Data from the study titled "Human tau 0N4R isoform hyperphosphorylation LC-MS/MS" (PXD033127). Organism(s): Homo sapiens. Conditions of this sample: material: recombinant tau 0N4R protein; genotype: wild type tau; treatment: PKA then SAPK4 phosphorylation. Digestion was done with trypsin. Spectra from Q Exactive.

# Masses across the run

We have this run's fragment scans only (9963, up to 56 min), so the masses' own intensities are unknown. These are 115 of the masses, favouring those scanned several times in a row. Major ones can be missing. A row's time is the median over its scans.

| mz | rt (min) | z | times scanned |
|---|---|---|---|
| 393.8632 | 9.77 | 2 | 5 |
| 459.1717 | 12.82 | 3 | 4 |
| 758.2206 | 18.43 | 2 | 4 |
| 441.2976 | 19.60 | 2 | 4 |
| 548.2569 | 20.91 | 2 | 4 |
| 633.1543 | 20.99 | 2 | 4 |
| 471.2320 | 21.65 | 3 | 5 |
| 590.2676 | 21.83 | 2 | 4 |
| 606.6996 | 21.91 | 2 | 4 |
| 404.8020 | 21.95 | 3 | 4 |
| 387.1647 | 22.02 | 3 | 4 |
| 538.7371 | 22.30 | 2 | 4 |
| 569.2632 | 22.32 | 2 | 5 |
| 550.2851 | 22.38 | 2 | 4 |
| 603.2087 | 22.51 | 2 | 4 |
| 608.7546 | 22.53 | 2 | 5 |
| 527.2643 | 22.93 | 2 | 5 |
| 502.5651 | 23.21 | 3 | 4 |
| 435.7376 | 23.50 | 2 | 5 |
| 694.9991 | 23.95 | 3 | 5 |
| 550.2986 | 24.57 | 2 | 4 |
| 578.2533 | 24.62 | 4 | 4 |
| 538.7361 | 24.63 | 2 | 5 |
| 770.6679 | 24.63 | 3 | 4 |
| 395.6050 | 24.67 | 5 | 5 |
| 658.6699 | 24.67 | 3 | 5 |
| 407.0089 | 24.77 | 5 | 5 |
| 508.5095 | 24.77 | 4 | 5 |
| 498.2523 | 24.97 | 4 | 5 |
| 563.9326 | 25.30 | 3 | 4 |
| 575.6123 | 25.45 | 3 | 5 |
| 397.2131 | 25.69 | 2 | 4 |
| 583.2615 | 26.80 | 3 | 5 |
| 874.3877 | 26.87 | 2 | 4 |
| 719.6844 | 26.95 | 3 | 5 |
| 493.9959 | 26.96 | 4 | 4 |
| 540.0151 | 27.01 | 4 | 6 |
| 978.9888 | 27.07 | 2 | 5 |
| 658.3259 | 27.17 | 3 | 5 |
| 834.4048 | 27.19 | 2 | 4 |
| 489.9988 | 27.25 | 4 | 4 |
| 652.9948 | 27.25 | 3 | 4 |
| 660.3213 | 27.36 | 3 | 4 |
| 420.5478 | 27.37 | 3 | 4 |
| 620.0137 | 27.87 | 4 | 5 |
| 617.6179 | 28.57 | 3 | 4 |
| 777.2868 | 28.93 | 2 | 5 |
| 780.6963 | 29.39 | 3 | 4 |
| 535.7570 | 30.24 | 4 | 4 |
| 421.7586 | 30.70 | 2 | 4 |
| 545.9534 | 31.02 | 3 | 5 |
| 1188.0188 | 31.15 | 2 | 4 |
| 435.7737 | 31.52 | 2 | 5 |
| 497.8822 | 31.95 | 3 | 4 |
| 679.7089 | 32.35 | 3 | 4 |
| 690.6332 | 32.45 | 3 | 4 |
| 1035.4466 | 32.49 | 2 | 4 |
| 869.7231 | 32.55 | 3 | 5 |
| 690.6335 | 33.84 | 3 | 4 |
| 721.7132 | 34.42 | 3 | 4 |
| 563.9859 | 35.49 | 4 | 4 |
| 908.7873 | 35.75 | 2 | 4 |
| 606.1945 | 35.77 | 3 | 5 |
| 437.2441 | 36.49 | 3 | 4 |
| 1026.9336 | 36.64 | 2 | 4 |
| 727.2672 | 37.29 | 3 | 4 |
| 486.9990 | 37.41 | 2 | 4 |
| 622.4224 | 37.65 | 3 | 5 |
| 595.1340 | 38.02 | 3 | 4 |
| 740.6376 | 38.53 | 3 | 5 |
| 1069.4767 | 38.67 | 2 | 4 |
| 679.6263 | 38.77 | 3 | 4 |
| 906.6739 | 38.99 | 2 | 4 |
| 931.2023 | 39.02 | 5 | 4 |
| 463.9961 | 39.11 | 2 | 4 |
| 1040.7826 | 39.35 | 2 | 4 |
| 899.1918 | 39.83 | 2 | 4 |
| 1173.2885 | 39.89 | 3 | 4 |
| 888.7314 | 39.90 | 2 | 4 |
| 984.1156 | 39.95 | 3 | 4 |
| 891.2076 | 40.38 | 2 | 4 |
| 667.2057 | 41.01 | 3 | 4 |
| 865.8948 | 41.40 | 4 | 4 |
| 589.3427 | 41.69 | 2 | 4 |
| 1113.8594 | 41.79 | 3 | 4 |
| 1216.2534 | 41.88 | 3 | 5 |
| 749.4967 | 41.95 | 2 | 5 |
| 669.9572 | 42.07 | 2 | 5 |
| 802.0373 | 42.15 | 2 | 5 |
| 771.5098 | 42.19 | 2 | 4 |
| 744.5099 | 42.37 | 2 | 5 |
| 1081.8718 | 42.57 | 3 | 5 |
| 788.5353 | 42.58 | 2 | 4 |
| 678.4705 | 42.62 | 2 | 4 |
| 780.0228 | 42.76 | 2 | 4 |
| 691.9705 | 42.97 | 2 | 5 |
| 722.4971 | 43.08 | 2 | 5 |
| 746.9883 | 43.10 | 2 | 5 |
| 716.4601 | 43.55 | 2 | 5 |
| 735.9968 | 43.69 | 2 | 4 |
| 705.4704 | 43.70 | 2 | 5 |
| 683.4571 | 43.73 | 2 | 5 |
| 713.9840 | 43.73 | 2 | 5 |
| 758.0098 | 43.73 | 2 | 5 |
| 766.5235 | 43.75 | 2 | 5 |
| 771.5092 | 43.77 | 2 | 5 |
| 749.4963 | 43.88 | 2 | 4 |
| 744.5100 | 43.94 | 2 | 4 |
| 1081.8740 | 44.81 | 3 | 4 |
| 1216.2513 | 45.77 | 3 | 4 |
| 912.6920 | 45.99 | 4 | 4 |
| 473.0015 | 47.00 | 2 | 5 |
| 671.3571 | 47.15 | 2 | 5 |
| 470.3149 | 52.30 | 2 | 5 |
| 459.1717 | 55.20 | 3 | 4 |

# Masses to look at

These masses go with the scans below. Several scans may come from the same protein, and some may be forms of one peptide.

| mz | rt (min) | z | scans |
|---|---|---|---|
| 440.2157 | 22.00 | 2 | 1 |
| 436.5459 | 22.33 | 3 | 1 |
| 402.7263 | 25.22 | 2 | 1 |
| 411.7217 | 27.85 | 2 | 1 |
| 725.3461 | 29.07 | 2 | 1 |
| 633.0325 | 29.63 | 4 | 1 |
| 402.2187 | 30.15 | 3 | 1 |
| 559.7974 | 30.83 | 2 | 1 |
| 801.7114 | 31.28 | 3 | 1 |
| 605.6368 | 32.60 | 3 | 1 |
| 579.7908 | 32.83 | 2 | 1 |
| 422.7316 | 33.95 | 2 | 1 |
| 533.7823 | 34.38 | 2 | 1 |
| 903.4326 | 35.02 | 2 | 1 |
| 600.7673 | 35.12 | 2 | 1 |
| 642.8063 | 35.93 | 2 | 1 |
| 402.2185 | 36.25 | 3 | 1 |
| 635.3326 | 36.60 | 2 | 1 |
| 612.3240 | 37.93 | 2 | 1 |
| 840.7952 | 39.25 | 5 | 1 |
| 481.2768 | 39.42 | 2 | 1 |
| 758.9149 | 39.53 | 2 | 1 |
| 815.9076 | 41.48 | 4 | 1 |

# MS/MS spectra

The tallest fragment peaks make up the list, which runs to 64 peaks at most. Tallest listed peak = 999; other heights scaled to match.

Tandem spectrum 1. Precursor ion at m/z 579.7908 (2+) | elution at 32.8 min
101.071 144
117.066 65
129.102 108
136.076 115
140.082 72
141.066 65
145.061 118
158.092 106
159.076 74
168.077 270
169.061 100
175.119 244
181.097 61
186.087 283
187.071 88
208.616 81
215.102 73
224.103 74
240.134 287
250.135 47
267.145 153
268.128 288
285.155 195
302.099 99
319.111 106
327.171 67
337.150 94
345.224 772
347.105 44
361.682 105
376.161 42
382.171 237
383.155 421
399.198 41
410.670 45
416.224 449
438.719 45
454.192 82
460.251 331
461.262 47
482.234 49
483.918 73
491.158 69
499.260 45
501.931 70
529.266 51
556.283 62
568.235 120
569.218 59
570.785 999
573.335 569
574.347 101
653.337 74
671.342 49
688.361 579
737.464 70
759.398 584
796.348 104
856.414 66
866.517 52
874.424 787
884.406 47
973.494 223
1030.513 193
Matched peaks: no ion series assigned
Matches: no peptide assigned

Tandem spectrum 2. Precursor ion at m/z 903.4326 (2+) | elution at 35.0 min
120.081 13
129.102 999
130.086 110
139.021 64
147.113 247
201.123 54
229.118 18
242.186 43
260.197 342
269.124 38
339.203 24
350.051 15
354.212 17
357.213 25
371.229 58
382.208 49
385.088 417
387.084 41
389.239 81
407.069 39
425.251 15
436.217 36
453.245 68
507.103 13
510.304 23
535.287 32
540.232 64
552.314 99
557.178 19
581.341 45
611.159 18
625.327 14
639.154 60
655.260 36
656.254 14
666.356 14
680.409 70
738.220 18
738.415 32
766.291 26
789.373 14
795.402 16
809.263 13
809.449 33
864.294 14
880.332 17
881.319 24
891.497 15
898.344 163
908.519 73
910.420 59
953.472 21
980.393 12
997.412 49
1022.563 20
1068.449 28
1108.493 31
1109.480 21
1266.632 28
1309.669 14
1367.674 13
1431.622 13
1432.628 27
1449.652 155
Matched peaks: 147.113 y(1), 260.197 y(2), 389.239 y(3), 540.232 y(4), 655.260 y(5), 898.344 y(7), 997.412 y(8), 1068.449 y(9), 1449.652 y(13), 789.373 y(14)^2, 229.118 b(2), 357.213 b(3), 625.327 b(6), 738.415 b(7), 809.449 b(8), 908.519 b(9), 1022.563 b(10), 1266.632 b(12), 129.102 y(1)-18, 130.086 y(1)-17, 242.186 y(2)-18, 371.229 y(3)-18, 766.291 y(6)-18, 880.332 y(7)-18, 881.319 y(7)-17, 980.393 y(8)-17, 1432.628 y(13)-17, 339.203 b(3)-18, 891.497 b(9)-17, 201.123 a(2), 269.124 internal-PGN, 382.208 internal-PGNL, 453.245 internal-PGNLA, 552.314 internal-PGNLAV
Matches:
#1 DLKPGNLAVNEDC(+47.98)ELK: 90%

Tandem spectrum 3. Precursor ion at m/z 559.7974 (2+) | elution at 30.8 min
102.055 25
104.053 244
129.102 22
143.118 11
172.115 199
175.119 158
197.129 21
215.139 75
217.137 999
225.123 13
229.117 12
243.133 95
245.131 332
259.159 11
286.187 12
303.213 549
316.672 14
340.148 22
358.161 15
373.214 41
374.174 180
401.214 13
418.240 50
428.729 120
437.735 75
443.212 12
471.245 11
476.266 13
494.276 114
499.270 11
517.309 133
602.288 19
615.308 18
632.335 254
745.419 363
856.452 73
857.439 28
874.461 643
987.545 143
Matched peaks: 175.119 y(1), 303.213 y(2), 418.240 y(3), 517.309 y(4), 259.159 y(4)^2, 632.335 y(5), 316.672 y(5)^2, 745.419 y(6), 373.214 y(6)^2, 874.461 y(7), 437.735 y(7)^2, 987.545 y(8), 494.276 y(8)^2, 245.131 b(2), 374.174 b(3), 602.288 b(5), 286.187 y(2)-17, 401.214 y(3)-17, 615.308 y(5)-17, 856.452 y(7)-18, 857.439 y(7)-17, 428.729 y(7)-18^2, 217.137 a(2), 215.139 internal-LE-28, 225.123 internal-LE-18, 229.117 internal-LD, 243.133 internal-LE, 340.148 internal-ELD-18, 358.161 internal-ELD, 443.212 internal-LDVD, 471.245 internal-LELD, 102.055 immonium E, 104.053 immonium M
Matches:
#1 MLELDVDKR: 99%

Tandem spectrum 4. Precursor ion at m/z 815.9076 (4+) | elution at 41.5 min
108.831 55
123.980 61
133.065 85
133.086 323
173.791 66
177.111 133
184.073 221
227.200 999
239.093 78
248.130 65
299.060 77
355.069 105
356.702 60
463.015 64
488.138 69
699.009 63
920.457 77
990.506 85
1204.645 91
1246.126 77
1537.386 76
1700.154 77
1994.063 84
Matched peaks: no ion series assigned
Matches: no peptide assigned

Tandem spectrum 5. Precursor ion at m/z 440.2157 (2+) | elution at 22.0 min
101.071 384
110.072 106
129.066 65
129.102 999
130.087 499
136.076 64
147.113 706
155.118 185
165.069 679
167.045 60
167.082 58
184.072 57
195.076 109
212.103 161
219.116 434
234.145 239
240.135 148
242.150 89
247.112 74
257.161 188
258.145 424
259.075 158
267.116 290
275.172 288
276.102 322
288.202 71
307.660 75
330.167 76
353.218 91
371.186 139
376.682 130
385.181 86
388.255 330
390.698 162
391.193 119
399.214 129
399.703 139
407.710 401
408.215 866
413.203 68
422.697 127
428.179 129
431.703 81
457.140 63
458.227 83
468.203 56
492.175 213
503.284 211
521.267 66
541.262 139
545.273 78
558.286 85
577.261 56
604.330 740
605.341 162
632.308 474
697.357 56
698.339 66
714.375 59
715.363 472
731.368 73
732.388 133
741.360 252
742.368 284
Matched peaks: 147.113 y(1), 275.172 y(2), 388.255 y(3), 503.284 y(4), 604.330 y(5), 732.388 y(6), 276.102 b(2), 492.175 b(4), 129.102 y(1)-18, 130.087 y(1)-17, 257.161 y(2)-18, 258.145 y(2)-17, 714.375 y(6)-18, 715.363 y(6)-17, 212.103 b(2)-64, 259.075 b(2)-17, 428.179 b(4)-64, 541.262 b(5)-64, 408.215 p-64^2, 431.703 p-17^2, 330.167 internal-TDL, 458.227 internal-QTDL, 101.071 immonium Q
Matches:
#1 M(+15.99)QTDLQK: 99%

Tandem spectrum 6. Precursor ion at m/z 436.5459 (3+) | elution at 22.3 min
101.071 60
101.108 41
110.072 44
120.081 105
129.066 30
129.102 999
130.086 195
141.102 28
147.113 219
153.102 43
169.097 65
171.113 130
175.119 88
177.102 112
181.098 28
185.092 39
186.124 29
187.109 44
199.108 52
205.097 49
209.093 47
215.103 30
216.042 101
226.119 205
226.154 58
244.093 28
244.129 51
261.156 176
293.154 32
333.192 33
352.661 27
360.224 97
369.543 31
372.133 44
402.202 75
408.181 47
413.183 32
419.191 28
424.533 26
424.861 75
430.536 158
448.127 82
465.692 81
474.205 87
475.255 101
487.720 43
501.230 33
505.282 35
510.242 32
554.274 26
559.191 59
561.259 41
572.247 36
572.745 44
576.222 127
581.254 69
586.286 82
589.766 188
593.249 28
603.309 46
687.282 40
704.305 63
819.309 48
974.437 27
Matched peaks: 147.113 y(1), 261.156 y(2), 360.224 y(3), 475.255 y(4), 603.309 y(5), 974.437 y(7), 487.720 y(7)^2, 561.259 y(8)^2, 589.766 y(9)^2, 186.124 b(2), 333.192 b(3), 576.222 b(4), 352.661 b(5)^2, 474.205 b(7)^2, 129.102 y(1)-18, 130.086 y(1)-17, 244.129 y(2)-17, 586.286 y(5)-17, 293.154 y(5)-18^2, 581.254 y(9)-17^2, 169.097 b(2)-17, 559.191 b(4)-17, 408.181 b(6)-17^2, 465.692 b(7)-17^2, 572.247 b(9)-17^2, 101.108 a(1), 430.536 p-17^3, 177.102 internal-GF-28, 187.109 internal-DV-28, 205.097 internal-GF, 215.103 internal-DV, 244.093 internal-QD, 372.133 internal-Y(+79.97)K, 448.127 internal-GFY(+79.97), 101.071 immonium Q, 120.081 immonium F, 216.042 immonium Y(ph), 572.745 b(9)-17^2 isotope
Matches:
#1 KGFY(+79.97)KQDVNK as its M+1 isotope: 99%

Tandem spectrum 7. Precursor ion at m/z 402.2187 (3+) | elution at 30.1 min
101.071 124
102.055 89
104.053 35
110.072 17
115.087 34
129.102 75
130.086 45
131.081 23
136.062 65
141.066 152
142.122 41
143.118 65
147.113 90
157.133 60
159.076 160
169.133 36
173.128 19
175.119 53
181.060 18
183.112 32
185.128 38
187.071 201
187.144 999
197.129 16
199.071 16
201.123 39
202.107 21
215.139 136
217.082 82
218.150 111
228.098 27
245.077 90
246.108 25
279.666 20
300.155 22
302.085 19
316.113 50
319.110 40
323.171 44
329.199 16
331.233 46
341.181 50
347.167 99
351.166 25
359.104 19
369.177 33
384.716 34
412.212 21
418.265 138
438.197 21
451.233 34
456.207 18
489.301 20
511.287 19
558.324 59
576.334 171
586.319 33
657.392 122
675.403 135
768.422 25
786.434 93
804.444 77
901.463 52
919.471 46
Matched peaks: 147.113 y(1), 218.150 y(2), 331.233 y(3), 418.265 y(4), 489.301 y(5), 576.334 y(6), 675.403 y(7), 804.444 y(8), 919.471 y(9), 215.139 b(2), 129.102 y(1)-18, 130.086 y(1)-17, 201.123 y(2)-17, 558.324 y(6)-18, 279.666 y(6)-18^2, 657.392 y(7)-18, 329.199 y(7)-18^2, 786.434 y(8)-18, 901.463 y(9)-18, 451.233 y(9)-18^2, 197.129 b(2)-18, 187.144 a(2), 131.081 internal-SA-28, 141.066 internal-SA-18, 157.133 internal-LA-28, 159.076 internal-SA, 185.128 internal-LA, 187.071 internal-AD, 217.082 internal-DE-28, 228.098 internal-SAS-18, 245.077 internal-DE, 246.108 internal-SAS, 300.155 internal-LAD, 316.113 internal-ADE, 102.055 immonium E
Matches:
#1 TLADEVSASLAK: 99%

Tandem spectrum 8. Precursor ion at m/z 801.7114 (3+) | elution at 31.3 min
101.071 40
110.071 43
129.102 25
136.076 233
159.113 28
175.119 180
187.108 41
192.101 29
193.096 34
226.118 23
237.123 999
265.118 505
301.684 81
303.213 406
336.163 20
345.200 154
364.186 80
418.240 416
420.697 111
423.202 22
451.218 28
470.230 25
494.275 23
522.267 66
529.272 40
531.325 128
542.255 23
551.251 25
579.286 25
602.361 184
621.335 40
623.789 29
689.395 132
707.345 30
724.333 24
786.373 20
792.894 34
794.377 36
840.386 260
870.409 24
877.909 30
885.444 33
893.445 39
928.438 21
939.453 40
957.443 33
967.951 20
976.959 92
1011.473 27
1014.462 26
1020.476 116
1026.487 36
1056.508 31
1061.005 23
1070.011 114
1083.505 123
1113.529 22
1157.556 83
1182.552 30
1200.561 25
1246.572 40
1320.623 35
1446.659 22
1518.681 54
Matched peaks: 175.119 y(1), 303.213 y(2), 418.240 y(3), 531.325 y(4), 602.361 y(5), 301.684 y(5)^2, 689.395 y(6), 345.200 y(6)^2, 840.386 y(7), 420.697 y(7)^2, 939.453 y(8), 470.230 y(8)^2, 1026.487 y(9), 1083.505 y(10), 542.255 y(10)^2, 1246.572 y(11), 623.789 y(11)^2, 1518.681 y(15), 877.909 y(17)^2, 928.438 y(18)^2, 976.959 y(19)^2, 1020.476 y(20)^2, 1070.011 y(21)^2, 265.118 b(2), 364.186 b(3), 451.218 b(4), 786.373 b(7), 885.444 b(8), 1157.556 b(12), 579.286 b(12)^2, 1320.623 b(13), 967.951 y(19)-18^2, 1061.005 y(21)-18^2, 1446.659 b(15)-18, 237.123 a(2), 159.113 internal-VS-28, 187.108 internal-VS, 110.071 immonium H, 136.076 immonium Y
Matches:
#1 TYVSPTHVGSGAYGSVC(+47.98)SAIDKR: 90%

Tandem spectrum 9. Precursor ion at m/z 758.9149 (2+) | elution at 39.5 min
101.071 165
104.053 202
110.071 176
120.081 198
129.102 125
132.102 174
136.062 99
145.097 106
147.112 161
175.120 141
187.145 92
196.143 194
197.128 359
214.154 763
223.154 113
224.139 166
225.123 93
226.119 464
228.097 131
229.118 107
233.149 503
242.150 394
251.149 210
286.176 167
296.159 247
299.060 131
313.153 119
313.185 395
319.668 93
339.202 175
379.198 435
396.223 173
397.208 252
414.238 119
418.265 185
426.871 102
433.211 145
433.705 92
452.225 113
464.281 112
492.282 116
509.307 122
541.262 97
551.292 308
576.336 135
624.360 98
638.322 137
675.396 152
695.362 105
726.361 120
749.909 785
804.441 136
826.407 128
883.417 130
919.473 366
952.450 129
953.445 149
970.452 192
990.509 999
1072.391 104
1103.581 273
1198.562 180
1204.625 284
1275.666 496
Against scan 7, the neutral mass is about 312.18 Da heavier. Shared peaks include scan 7's y(1), y(4), y(6), y(7), y(8) and y(9).
Matched peaks: 147.112 y(1), 418.265 y(4), 576.336 y(6), 675.396 y(7), 804.441 y(8), 919.473 y(9), 990.509 y(10), 1103.581 y(11), 1204.625 y(12), 1275.666 y(13), 242.150 b(2), 313.185 b(3), 414.238 b(4), 129.102 y(1)-18, 224.139 b(2)-18, 225.123 b(2)-17, 296.159 b(3)-17, 396.223 b(4)-18, 397.208 b(4)-17, 509.307 b(5)-18, 695.362 b(7)-18, 101.071 a(1), 214.154 a(2), 749.909 p-18^2, 229.118 internal-EV, 286.176 internal-LAT
Matches:
#1 QLATLADEVSASLAK: 99%

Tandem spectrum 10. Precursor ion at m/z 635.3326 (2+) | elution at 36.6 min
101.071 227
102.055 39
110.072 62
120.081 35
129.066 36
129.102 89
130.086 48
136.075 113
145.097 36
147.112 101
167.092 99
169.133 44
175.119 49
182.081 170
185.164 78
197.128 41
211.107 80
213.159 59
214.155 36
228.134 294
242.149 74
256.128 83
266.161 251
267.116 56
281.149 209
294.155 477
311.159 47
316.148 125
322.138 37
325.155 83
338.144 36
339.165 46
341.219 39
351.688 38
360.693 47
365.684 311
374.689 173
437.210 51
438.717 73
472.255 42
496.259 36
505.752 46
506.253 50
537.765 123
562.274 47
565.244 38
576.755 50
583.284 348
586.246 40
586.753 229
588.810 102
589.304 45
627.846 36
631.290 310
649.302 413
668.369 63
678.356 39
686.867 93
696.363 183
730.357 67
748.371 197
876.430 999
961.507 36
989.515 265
Matched peaks: no ion series assigned
Matches: unknown

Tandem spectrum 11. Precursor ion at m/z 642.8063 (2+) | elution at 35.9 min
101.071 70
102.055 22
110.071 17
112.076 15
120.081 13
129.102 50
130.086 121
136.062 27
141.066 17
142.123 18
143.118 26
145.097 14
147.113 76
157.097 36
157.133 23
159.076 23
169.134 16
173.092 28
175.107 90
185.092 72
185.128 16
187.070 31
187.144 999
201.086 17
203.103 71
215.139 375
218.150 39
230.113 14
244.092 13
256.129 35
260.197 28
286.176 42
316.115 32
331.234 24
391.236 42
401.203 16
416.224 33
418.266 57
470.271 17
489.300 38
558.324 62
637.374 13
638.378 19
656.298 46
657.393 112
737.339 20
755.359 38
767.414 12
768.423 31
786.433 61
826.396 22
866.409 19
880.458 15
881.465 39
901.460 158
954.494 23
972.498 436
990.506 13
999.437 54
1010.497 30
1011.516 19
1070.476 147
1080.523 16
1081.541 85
Relative to scan 7, this peptide measures about 79.96 Da heavier. The peaks in common include that scan's b(2), y(1), y(2), y(3), y(4) and y(5). Shifted by that mass: that scan's y(6) to 656.298, y(9) to 999.437.
Matched peaks: 147.113 y(1), 218.150 y(2), 331.234 y(3), 418.266 y(4), 489.300 y(5), 656.298 y(6), 999.437 y(9), 1070.476 y(10), 215.139 b(2), 286.176 b(3), 401.203 b(4), 129.102 y(1)-18, 130.086 y(1)-17, 558.324 y(6)-98, 657.393 y(7)-98, 786.433 y(8)-98, 901.460 y(9)-98, 972.498 y(10)-98, 187.144 a(2), 141.066 internal-AS-18, 157.133 internal-LA-28, 159.076 internal-AS, 185.128 internal-LA, 187.070 internal-AD, 316.115 internal-ADE, 102.055 immonium E
Matches:
#1 TLADEVS(+79.97)ASLAK: 99%

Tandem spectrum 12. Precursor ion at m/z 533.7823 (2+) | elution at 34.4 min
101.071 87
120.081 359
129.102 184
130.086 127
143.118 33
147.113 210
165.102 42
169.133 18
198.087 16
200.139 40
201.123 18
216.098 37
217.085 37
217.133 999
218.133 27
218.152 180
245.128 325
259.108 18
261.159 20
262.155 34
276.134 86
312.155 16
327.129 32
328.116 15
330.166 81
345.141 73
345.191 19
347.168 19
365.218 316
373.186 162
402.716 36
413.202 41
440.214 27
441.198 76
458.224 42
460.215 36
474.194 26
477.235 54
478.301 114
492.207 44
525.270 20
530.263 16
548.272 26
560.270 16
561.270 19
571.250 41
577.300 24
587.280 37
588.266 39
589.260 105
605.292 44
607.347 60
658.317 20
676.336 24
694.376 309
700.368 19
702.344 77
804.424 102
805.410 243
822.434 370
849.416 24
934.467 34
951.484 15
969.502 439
Matched peaks: 147.113 y(1), 218.152 y(2), 365.218 y(3), 478.301 y(4), 607.347 y(5), 694.376 y(6), 822.434 y(7), 969.502 y(8), 245.128 b(2), 373.186 b(3), 460.215 b(4), 589.260 b(5), 702.344 b(6), 849.416 b(7), 129.102 y(1)-18, 130.086 y(1)-17, 200.139 y(2)-18, 201.123 y(2)-17, 804.424 y(7)-18, 805.410 y(7)-17, 402.716 y(7)-18^2, 951.484 y(8)-18, 571.250 b(5)-18, 217.133 a(2), 345.191 a(3), 561.270 a(5), 525.270 p-17^2, 198.087 internal-QS-18, 216.098 internal-QS, 261.159 internal-IF, 276.134 internal-FQ, 312.155 internal-SEI-18, 327.129 internal-QSE-18, 330.166 internal-SEI, 345.141 internal-QSE, 458.224 internal-QSEI, 477.235 internal-SEIF, 492.207 internal-FQSE, 101.071 immonium Q, 120.081 immonium F
Matches:
#1 PFQSEIFAK: 95%

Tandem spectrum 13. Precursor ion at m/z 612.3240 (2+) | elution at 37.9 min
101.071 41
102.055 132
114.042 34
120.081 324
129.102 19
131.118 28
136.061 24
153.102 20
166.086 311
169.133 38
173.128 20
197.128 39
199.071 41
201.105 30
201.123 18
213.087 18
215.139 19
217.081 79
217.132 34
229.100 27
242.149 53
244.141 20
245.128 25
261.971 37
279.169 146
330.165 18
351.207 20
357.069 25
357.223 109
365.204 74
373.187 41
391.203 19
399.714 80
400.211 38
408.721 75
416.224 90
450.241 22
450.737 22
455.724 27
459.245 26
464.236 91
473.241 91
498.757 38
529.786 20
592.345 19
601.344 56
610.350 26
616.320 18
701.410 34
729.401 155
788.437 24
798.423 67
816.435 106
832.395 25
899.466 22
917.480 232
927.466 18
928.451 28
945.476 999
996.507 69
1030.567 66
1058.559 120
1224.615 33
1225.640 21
Matched peaks: 166.086 y(1), 279.169 y(2), 201.123 b(2), 357.223 b(3), 601.344 b(5), 729.401 b(6), 365.204 b(6)^2, 816.435 b(7), 408.721 b(7)^2, 945.476 b(8), 473.241 b(8)^2, 1058.559 b(9), 529.786 b(9)^2, 798.423 b(7)-18, 399.714 b(7)-18^2, 400.211 b(7)-17^2, 927.466 b(8)-18, 928.451 b(8)-17, 464.236 b(8)-18^2, 173.128 a(2), 701.410 a(6), 788.437 a(7), 917.480 a(8), 1030.567 a(9), 199.071 internal-SE-18, 217.081 internal-SE, 217.132 internal-PF-28, 244.141 internal-SR, 245.128 internal-PF, 330.165 internal-SEI, 373.187 internal-PFQ, 101.071 immonium Q, 102.055 immonium E, 120.081 immonium F
Matches:
#1 LSRPFQSEIF: 99%

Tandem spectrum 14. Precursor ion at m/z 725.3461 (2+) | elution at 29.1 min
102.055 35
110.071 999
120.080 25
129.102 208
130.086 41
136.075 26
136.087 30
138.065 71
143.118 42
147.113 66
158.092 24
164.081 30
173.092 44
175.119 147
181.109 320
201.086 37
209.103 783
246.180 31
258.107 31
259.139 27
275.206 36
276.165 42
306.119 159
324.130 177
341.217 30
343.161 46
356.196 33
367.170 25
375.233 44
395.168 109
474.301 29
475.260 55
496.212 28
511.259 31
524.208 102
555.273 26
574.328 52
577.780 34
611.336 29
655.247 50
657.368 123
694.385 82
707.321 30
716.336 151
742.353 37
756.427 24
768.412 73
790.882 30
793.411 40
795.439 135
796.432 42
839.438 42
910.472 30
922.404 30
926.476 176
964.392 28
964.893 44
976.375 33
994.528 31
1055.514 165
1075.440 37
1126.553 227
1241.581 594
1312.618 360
Matched peaks: 175.119 y(1), 276.165 y(2), 375.233 y(3), 474.301 y(4), 694.385 y(6), 795.439 y(7), 926.476 y(8), 1055.514 y(9), 1126.553 y(10), 1241.581 y(11), 1312.618 y(12), 209.103 b(2), 324.130 b(3), 395.168 b(4), 524.208 b(5), 655.247 b(6), 976.375 b(9), 1075.440 b(10), 158.092 y(1)-17, 259.139 y(2)-17, 555.273 y(10)-17^2, 306.119 b(3)-18, 181.109 a(2), 367.170 a(4), 496.212 a(5), 716.336 p-18^2, 173.092 internal-AE-28, 201.086 internal-AE, 258.107 internal-ADA, 102.055 immonium E, 110.071 immonium H, 136.075 immonium Y
Matches:
#1 HADAEMTGYVVTR: 99%

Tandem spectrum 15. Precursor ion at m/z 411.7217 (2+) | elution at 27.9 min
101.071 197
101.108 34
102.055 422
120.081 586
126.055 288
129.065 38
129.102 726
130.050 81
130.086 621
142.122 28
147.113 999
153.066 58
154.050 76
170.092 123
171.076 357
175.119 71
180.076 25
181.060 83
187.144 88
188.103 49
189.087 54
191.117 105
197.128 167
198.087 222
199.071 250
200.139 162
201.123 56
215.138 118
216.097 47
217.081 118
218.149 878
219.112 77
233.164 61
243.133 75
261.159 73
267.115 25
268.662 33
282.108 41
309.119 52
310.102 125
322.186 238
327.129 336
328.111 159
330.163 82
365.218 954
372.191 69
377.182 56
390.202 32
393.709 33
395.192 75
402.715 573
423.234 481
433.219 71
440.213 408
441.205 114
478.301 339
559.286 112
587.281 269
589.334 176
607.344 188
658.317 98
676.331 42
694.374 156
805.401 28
Against scan 12, the neutral mass is about 244.12 Da lighter. Recurring here: scan 12's y(1), y(2), y(3), y(4), y(5) and y(6). Shifted by that mass: that scan's b(4) to 216.097 (b(2) here).
Matched peaks: 147.113 y(1), 218.149 y(2), 365.218 y(3), 478.301 y(4), 607.344 y(5), 694.374 y(6), 216.097 b(2), 676.331 b(6), 129.102 y(1)-18, 130.086 y(1)-17, 200.139 y(2)-18, 201.123 y(2)-17, 589.334 y(5)-18, 198.087 b(2)-18, 199.071 b(2)-17, 327.129 b(3)-18, 328.111 b(3)-17, 440.213 b(4)-18, 587.281 b(5)-18, 658.317 b(6)-18, 101.071 a(1), 188.103 a(2), 402.715 p-18^2, 189.087 internal-SE-28, 191.117 internal-FA-28, 215.138 internal-EI-28, 217.081 internal-SE, 219.112 internal-FA, 233.164 internal-IF-28, 243.133 internal-EI, 261.159 internal-IF, 330.163 internal-SEI, 372.191 internal-EIF-18, 390.202 internal-EIF, 101.108 immonium K, 102.055 immonium E, 120.081 immonium F
Matches:
#1 QSEIFAK: 95%

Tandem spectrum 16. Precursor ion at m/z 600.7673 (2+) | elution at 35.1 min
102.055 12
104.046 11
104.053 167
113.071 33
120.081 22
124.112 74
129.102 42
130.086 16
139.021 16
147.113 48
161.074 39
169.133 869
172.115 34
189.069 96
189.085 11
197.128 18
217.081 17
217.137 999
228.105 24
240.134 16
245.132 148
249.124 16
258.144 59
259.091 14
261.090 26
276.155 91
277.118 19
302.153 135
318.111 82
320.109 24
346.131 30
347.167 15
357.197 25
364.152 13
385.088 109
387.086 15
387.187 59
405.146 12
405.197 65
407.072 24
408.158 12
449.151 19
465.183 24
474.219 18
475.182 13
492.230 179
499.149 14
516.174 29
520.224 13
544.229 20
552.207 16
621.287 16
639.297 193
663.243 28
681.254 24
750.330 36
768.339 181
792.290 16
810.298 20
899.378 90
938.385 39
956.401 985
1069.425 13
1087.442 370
Matched peaks: 147.113 y(1), 276.155 y(2), 405.197 y(3), 492.230 y(4), 639.297 y(5), 768.339 y(6), 899.378 y(7), 956.401 y(8), 1087.442 y(9), 544.229 y(9)^2, 245.132 b(2), 302.153 b(3), 129.102 y(1)-18, 130.086 y(1)-17, 258.144 y(2)-18, 387.187 y(3)-18, 474.219 y(4)-18, 621.287 y(5)-18, 750.330 y(6)-18, 938.385 y(8)-18, 1069.425 y(9)-18, 217.137 a(2), 161.074 internal-MG-28, 189.069 internal-MG, 189.085 internal-SE-28, 217.081 internal-SE, 249.124 internal-EF-28, 259.091 internal-EE, 261.090 internal-ME, 277.118 internal-EF, 318.111 internal-GME, 320.109 internal-MGM, 364.152 internal-EFS, 408.158 internal-MEF, 449.151 internal-MGME, 465.183 internal-GMEF, 102.055 immonium E, 104.053 immonium M, 120.081 immonium F
Matches:
#1 IMGMEFSEEK: 99%

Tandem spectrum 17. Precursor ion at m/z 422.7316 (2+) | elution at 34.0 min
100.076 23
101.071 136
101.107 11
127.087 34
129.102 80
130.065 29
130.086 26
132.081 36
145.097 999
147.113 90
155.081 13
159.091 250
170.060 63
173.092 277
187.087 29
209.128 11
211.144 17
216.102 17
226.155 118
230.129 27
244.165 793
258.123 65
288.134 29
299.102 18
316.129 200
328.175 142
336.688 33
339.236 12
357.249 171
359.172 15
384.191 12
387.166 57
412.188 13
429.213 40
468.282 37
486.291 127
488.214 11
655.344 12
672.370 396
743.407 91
Matched peaks: 147.113 y(1), 244.165 y(2), 357.249 y(3), 486.291 y(4), 672.370 y(5), 336.688 y(5)^2, 743.407 y(6), 173.092 b(2), 359.172 b(3), 488.214 b(4), 129.102 y(1)-18, 130.086 y(1)-17, 226.155 y(2)-18, 339.236 y(3)-18, 468.282 y(4)-18, 655.344 y(5)-17, 328.175 y(5)-17^2, 155.081 b(2)-18, 145.097 a(2), 211.144 internal-LP, 230.129 internal-AW-28, 258.123 internal-AW, 288.134 internal-WE-28, 316.129 internal-WE, 387.166 internal-AWE, 429.213 internal-WEL, 101.107 immonium K, 159.091 immonium W
Matches:
#1 TAWELPK: 99%

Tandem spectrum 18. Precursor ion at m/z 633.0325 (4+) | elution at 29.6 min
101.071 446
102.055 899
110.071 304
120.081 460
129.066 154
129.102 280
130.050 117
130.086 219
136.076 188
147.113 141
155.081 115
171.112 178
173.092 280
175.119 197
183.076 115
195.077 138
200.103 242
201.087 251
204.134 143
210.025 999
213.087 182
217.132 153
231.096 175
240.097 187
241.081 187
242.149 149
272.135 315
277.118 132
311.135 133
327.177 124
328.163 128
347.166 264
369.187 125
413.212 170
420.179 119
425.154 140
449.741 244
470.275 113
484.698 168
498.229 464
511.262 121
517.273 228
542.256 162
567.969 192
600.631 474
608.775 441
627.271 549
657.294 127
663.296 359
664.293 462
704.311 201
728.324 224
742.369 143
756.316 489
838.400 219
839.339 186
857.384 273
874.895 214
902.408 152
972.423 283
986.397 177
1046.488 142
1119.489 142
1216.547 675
Matched peaks: 147.113 y(1), 413.212 y(3), 542.256 y(4), 742.369 y(6), 857.384 y(7), 972.423 y(8), 1119.489 y(9), 1216.547 y(10), 608.775 y(10)^2, 272.135 b(2), 369.187 b(3), 498.229 b(4), 627.271 b(5), 756.316 b(6), 986.397 b(8), 129.102 y(1)-18, 130.086 y(1)-17, 664.293 y(11)-17^2, 728.324 y(12)-17^2, 839.339 b(7)-18, 420.179 b(7)-18^2, 484.698 b(8)-18^2, 173.092 internal-EA-28, 183.076 internal-EA-18, 200.103 internal-AQ, 201.087 internal-EA, 213.087 internal-DP, 231.096 internal-ET, 328.163 internal-AQQ, 101.071 immonium Q, 102.055 immonium E, 110.071 immonium H, 120.081 immonium F
Matches:
#1 RDPEEETEAQQPFDDSLEHEK: 99%

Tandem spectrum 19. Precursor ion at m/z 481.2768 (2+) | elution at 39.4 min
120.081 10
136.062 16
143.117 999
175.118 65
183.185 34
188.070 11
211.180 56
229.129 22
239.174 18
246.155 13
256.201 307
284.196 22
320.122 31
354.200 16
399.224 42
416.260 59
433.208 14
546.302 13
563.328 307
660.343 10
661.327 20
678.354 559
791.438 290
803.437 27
Matched peaks: 175.118 y(1), 246.155 y(2), 416.260 y(4), 563.328 y(5), 678.354 y(6), 791.438 y(7), 284.196 b(2), 399.224 b(3), 229.129 y(2)-17, 660.343 y(6)-18, 661.327 y(6)-17, 143.117 a(1), 256.201 a(2), 320.122 internal-DFG, 433.208 internal-LDFG, 120.081 immonium F
Matches:
#1 (+57.02)-ILDFGLAR: 85%
#2 something else: 15%

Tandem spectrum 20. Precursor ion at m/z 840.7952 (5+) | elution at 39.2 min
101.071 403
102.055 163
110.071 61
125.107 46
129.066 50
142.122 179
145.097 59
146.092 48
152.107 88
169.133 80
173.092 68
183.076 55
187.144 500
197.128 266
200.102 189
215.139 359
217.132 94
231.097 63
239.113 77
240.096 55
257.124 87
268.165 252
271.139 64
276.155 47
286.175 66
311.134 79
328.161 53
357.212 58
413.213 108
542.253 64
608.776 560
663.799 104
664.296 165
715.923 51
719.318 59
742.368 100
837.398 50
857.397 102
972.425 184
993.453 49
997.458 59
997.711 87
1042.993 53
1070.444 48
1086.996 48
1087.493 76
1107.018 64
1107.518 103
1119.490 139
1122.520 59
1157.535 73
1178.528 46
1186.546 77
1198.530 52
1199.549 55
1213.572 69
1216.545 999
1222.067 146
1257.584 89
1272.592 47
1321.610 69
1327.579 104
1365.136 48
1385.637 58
Relative to scan 18, the neutral mass is about 1670.84 Da heavier. The peaks in common include scan 18's y(3), y(4), y(6), y(7), y(8), y(9), y(10) and y(10)^2.
Matched peaks: 276.155 y(2), 413.213 y(3), 542.253 y(4), 742.368 y(6), 857.397 y(7), 972.425 y(8), 1119.490 y(9), 1216.545 y(10), 608.776 y(10)^2, 215.139 b(2), 286.175 b(3), 357.212 b(4), 1198.530 y(10)-18, 1327.579 y(11)-17, 663.799 y(11)-18^2, 664.296 y(11)-17^2, 197.128 b(2)-18, 268.165 b(3)-18, 187.144 a(2), 145.097 internal-TA-28, 173.092 internal-TA, 200.102 internal-AQ, 231.097 internal-ET, 239.113 internal-TH, 257.124 internal-QQ, 271.139 internal-AAQ, 328.161 internal-AQQ, 101.071 immonium Q, 102.055 immonium E, 110.071 immonium H
Matches:
#1 LTAAQALTHPFFEPFRDPEEETEAQQPFDDSLEHEK: 90%

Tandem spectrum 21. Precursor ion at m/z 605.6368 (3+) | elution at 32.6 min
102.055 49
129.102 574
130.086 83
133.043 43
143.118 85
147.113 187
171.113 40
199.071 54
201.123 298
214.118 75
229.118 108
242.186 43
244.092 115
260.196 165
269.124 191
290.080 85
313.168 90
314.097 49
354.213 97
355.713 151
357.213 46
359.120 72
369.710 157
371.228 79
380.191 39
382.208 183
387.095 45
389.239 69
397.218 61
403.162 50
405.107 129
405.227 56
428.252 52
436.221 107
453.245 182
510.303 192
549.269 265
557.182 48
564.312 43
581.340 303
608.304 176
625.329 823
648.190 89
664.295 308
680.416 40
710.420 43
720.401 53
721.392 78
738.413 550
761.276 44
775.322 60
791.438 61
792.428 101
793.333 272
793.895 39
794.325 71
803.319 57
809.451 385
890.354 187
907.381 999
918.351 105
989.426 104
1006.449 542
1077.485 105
Compared with scan 2, the neutral mass is about 9.04 Da heavier. The peaks in common include scan 2's b(2), b(3), b(6), b(7), b(8), y(1), y(2) and y(3). Shifted by that mass: that scan's y(4) to 549.269, y(5) to 664.295, y(7) to 907.381, y(8) to 1006.449, y(9) to 1077.485.
Matched peaks: 147.113 y(1), 260.196 y(2), 389.239 y(3), 549.269 y(4), 664.295 y(5), 793.333 y(6), 907.381 y(7), 1006.449 y(8), 1077.485 y(9), 793.895 y(14)^2, 229.118 b(2), 357.213 b(3), 625.329 b(6), 313.168 b(6)^2, 738.413 b(7), 369.710 b(7)^2, 809.451 b(8), 405.227 b(8)^2, 129.102 y(1)-18, 130.086 y(1)-17, 242.186 y(2)-18, 371.228 y(3)-18, 775.322 y(6)-18, 890.354 y(7)-17, 989.426 y(8)-17, 608.304 b(6)-17, 720.401 b(7)-18, 721.392 b(7)-17, 791.438 b(8)-18, 792.428 b(8)-17, 201.123 a(2), 710.420 a(7), 143.118 internal-AV-28, 171.113 internal-AV, 214.118 internal-VN, 244.092 internal-NE, 269.124 internal-PGN, 290.080 internal-C(+57.02)E, 359.120 internal-NED, 382.208 internal-PGNL, 387.095 internal-EDC(+57.02)-18, 397.218 internal-KPGN, 403.162 internal-C(+57.02)EL, 405.107 internal-EDC(+57.02), 453.245 internal-PGNLA, 102.055 immonium E, 133.043 immonium C(cam)
Matches:
#1 DLKPGNLAVNEDC(+57.02)ELK: 99%

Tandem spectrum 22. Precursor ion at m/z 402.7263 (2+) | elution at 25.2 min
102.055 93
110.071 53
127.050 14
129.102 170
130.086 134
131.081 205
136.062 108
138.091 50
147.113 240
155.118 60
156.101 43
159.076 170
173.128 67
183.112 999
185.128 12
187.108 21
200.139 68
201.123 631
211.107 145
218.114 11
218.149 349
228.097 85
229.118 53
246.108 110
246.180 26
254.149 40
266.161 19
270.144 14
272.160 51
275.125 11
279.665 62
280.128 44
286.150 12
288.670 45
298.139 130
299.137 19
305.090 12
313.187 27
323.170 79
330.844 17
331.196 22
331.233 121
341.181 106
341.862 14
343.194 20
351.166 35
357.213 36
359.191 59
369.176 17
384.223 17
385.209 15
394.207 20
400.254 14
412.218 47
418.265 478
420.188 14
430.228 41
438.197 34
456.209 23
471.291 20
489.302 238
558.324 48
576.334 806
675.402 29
Against scan 7, the neutral mass is about 400.20 Da lighter. Shared peaks include scan 7's y(1), y(2), y(3), y(4), y(5), y(6) and y(7).
Matched peaks: 147.113 y(1), 218.149 y(2), 331.233 y(3), 418.265 y(4), 489.302 y(5), 576.334 y(6), 288.670 y(6)^2, 675.402 y(7), 229.118 b(2), 129.102 y(1)-18, 130.086 y(1)-17, 200.139 y(2)-18, 400.254 y(4)-18, 471.291 y(5)-18, 558.324 y(6)-18, 279.665 y(6)-18^2, 211.107 b(2)-18, 298.139 b(3)-18, 369.176 b(4)-18, 456.209 b(5)-18, 102.055 a(1), 201.123 a(2), 131.081 internal-SA-28, 159.076 internal-SA, 185.128 internal-LA, 187.108 internal-VS, 228.097 internal-SAS-18, 246.108 internal-SAS, 254.149 internal-ASL-18, 272.160 internal-ASL, 343.194 internal-ASLA, 359.191 internal-SASL
Matches:
#1 EVSASLAK: 99%

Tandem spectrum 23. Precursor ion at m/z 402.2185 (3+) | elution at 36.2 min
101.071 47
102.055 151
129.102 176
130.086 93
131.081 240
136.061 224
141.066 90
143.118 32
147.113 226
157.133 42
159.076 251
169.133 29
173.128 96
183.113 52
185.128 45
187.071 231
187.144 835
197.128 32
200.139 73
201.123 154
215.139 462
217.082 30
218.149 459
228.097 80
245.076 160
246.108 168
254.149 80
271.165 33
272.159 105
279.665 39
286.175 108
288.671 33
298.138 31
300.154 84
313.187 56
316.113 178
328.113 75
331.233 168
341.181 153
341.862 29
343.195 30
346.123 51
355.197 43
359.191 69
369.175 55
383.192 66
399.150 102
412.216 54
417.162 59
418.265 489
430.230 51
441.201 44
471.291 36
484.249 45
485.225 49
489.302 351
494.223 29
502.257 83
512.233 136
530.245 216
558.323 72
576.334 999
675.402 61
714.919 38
The same precursor as scan 7, but 6 min later. Recurring here: that scan's b(2), y(1), y(2), y(3), y(4), y(5), y(6) and y(7).
Matched peaks: 147.113 y(1), 218.149 y(2), 331.233 y(3), 418.265 y(4), 489.302 y(5), 576.334 y(6), 288.671 y(6)^2, 675.402 y(7), 215.139 b(2), 286.175 b(3), 530.245 b(5), 129.102 y(1)-18, 130.086 y(1)-17, 200.139 y(2)-18, 201.123 y(2)-17, 471.291 y(5)-18, 558.323 y(6)-18, 279.665 y(6)-18^2, 197.128 b(2)-18, 383.192 b(4)-18, 512.233 b(5)-18, 187.144 a(2), 131.081 internal-SA-28, 141.066 internal-SA-18, 157.133 internal-LA-28, 159.076 internal-SA, 185.128 internal-LA, 187.071 internal-AD, 217.082 internal-DE-28, 228.097 internal-SAS-18, 245.076 internal-DE, 246.108 internal-SAS, 254.149 internal-ASL-18, 272.159 internal-ASL, 300.154 internal-LAD, 316.113 internal-ADE, 343.195 internal-ASLA, 359.191 internal-SASL, 102.055 immonium E
Matches:
#1 TLADEVSASLAK: 99%

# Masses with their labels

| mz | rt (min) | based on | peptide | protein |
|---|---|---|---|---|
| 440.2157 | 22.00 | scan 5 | M(+15.99)QTDLQK | MAPK13 |
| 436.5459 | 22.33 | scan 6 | KGFY(+79.97)KQDVNK as its M+1 isotope | MAPK13 |
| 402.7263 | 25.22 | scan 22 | EVSASLAK | MAPT |
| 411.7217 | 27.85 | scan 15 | QSEIFAK | MAPK13 (or a close relative) |
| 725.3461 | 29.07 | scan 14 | HADAEMTGYVVTR | MAPK13 |
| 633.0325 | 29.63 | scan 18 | RDPEEETEAQQPFDDSLEHEK | MAPK13 |
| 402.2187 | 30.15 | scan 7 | TLADEVSASLAK | MAPT |
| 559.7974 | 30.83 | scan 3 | MLELDVDKR | MAPK13 |
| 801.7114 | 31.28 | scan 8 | TYVSPTHVGSGAYGSVC(+47.98)SAIDKR | MAPK13 |
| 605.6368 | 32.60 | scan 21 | DLKPGNLAVNEDC(+57.02)ELK | MAPK13 (or a close relative) |
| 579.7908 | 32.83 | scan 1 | unlabelled | - |
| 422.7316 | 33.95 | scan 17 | TAWELPK | MAPK13 |
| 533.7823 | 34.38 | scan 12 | PFQSEIFAK | MAPK13 (or a close relative) |
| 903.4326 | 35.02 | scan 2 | DLKPGNLAVNEDC(+47.98)ELK | MAPK13 (or a close relative) |
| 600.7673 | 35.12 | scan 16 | IMGMEFSEEK | MAPK13 |
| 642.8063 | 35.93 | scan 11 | TLADEVS(+79.97)ASLAK | MAPT |
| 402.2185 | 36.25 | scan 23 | TLADEVSASLAK | MAPT |
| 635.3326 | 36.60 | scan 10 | unlabelled | - |
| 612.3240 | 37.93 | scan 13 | LSRPFQSEIF | MAPK13 |
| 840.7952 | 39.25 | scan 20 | LTAAQALTHPFFEPFRDPEEETEAQQPFDDSLEHEK | MAPK13 |
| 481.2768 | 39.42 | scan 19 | (+57.02)-ILDFGLAR | MAPK13 (or a close relative) |
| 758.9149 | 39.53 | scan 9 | QLATLADEVSASLAK | MAPT |
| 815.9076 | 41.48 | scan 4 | unlabelled | - |

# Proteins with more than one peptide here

- Scans 2, 3, 5, 6, 8, 12, 13, 14, 15, 16, 17, 18, 19, 20 and 21: 14 peptides of Mitogen-activated protein kinase 13 (MAPK13, O15264). These scans cover residues 7-46, 56-67, 110-126, 150-186 and 288-332 of its 365 residues. 4 of the peptides could also come from a close relative.
- Scans 7, 9, 11, 22 and 23: 3 peptides of Microtubule-associated protein tau (MAPT, P10636). These scans cover residues 741-755 of its 758 residues.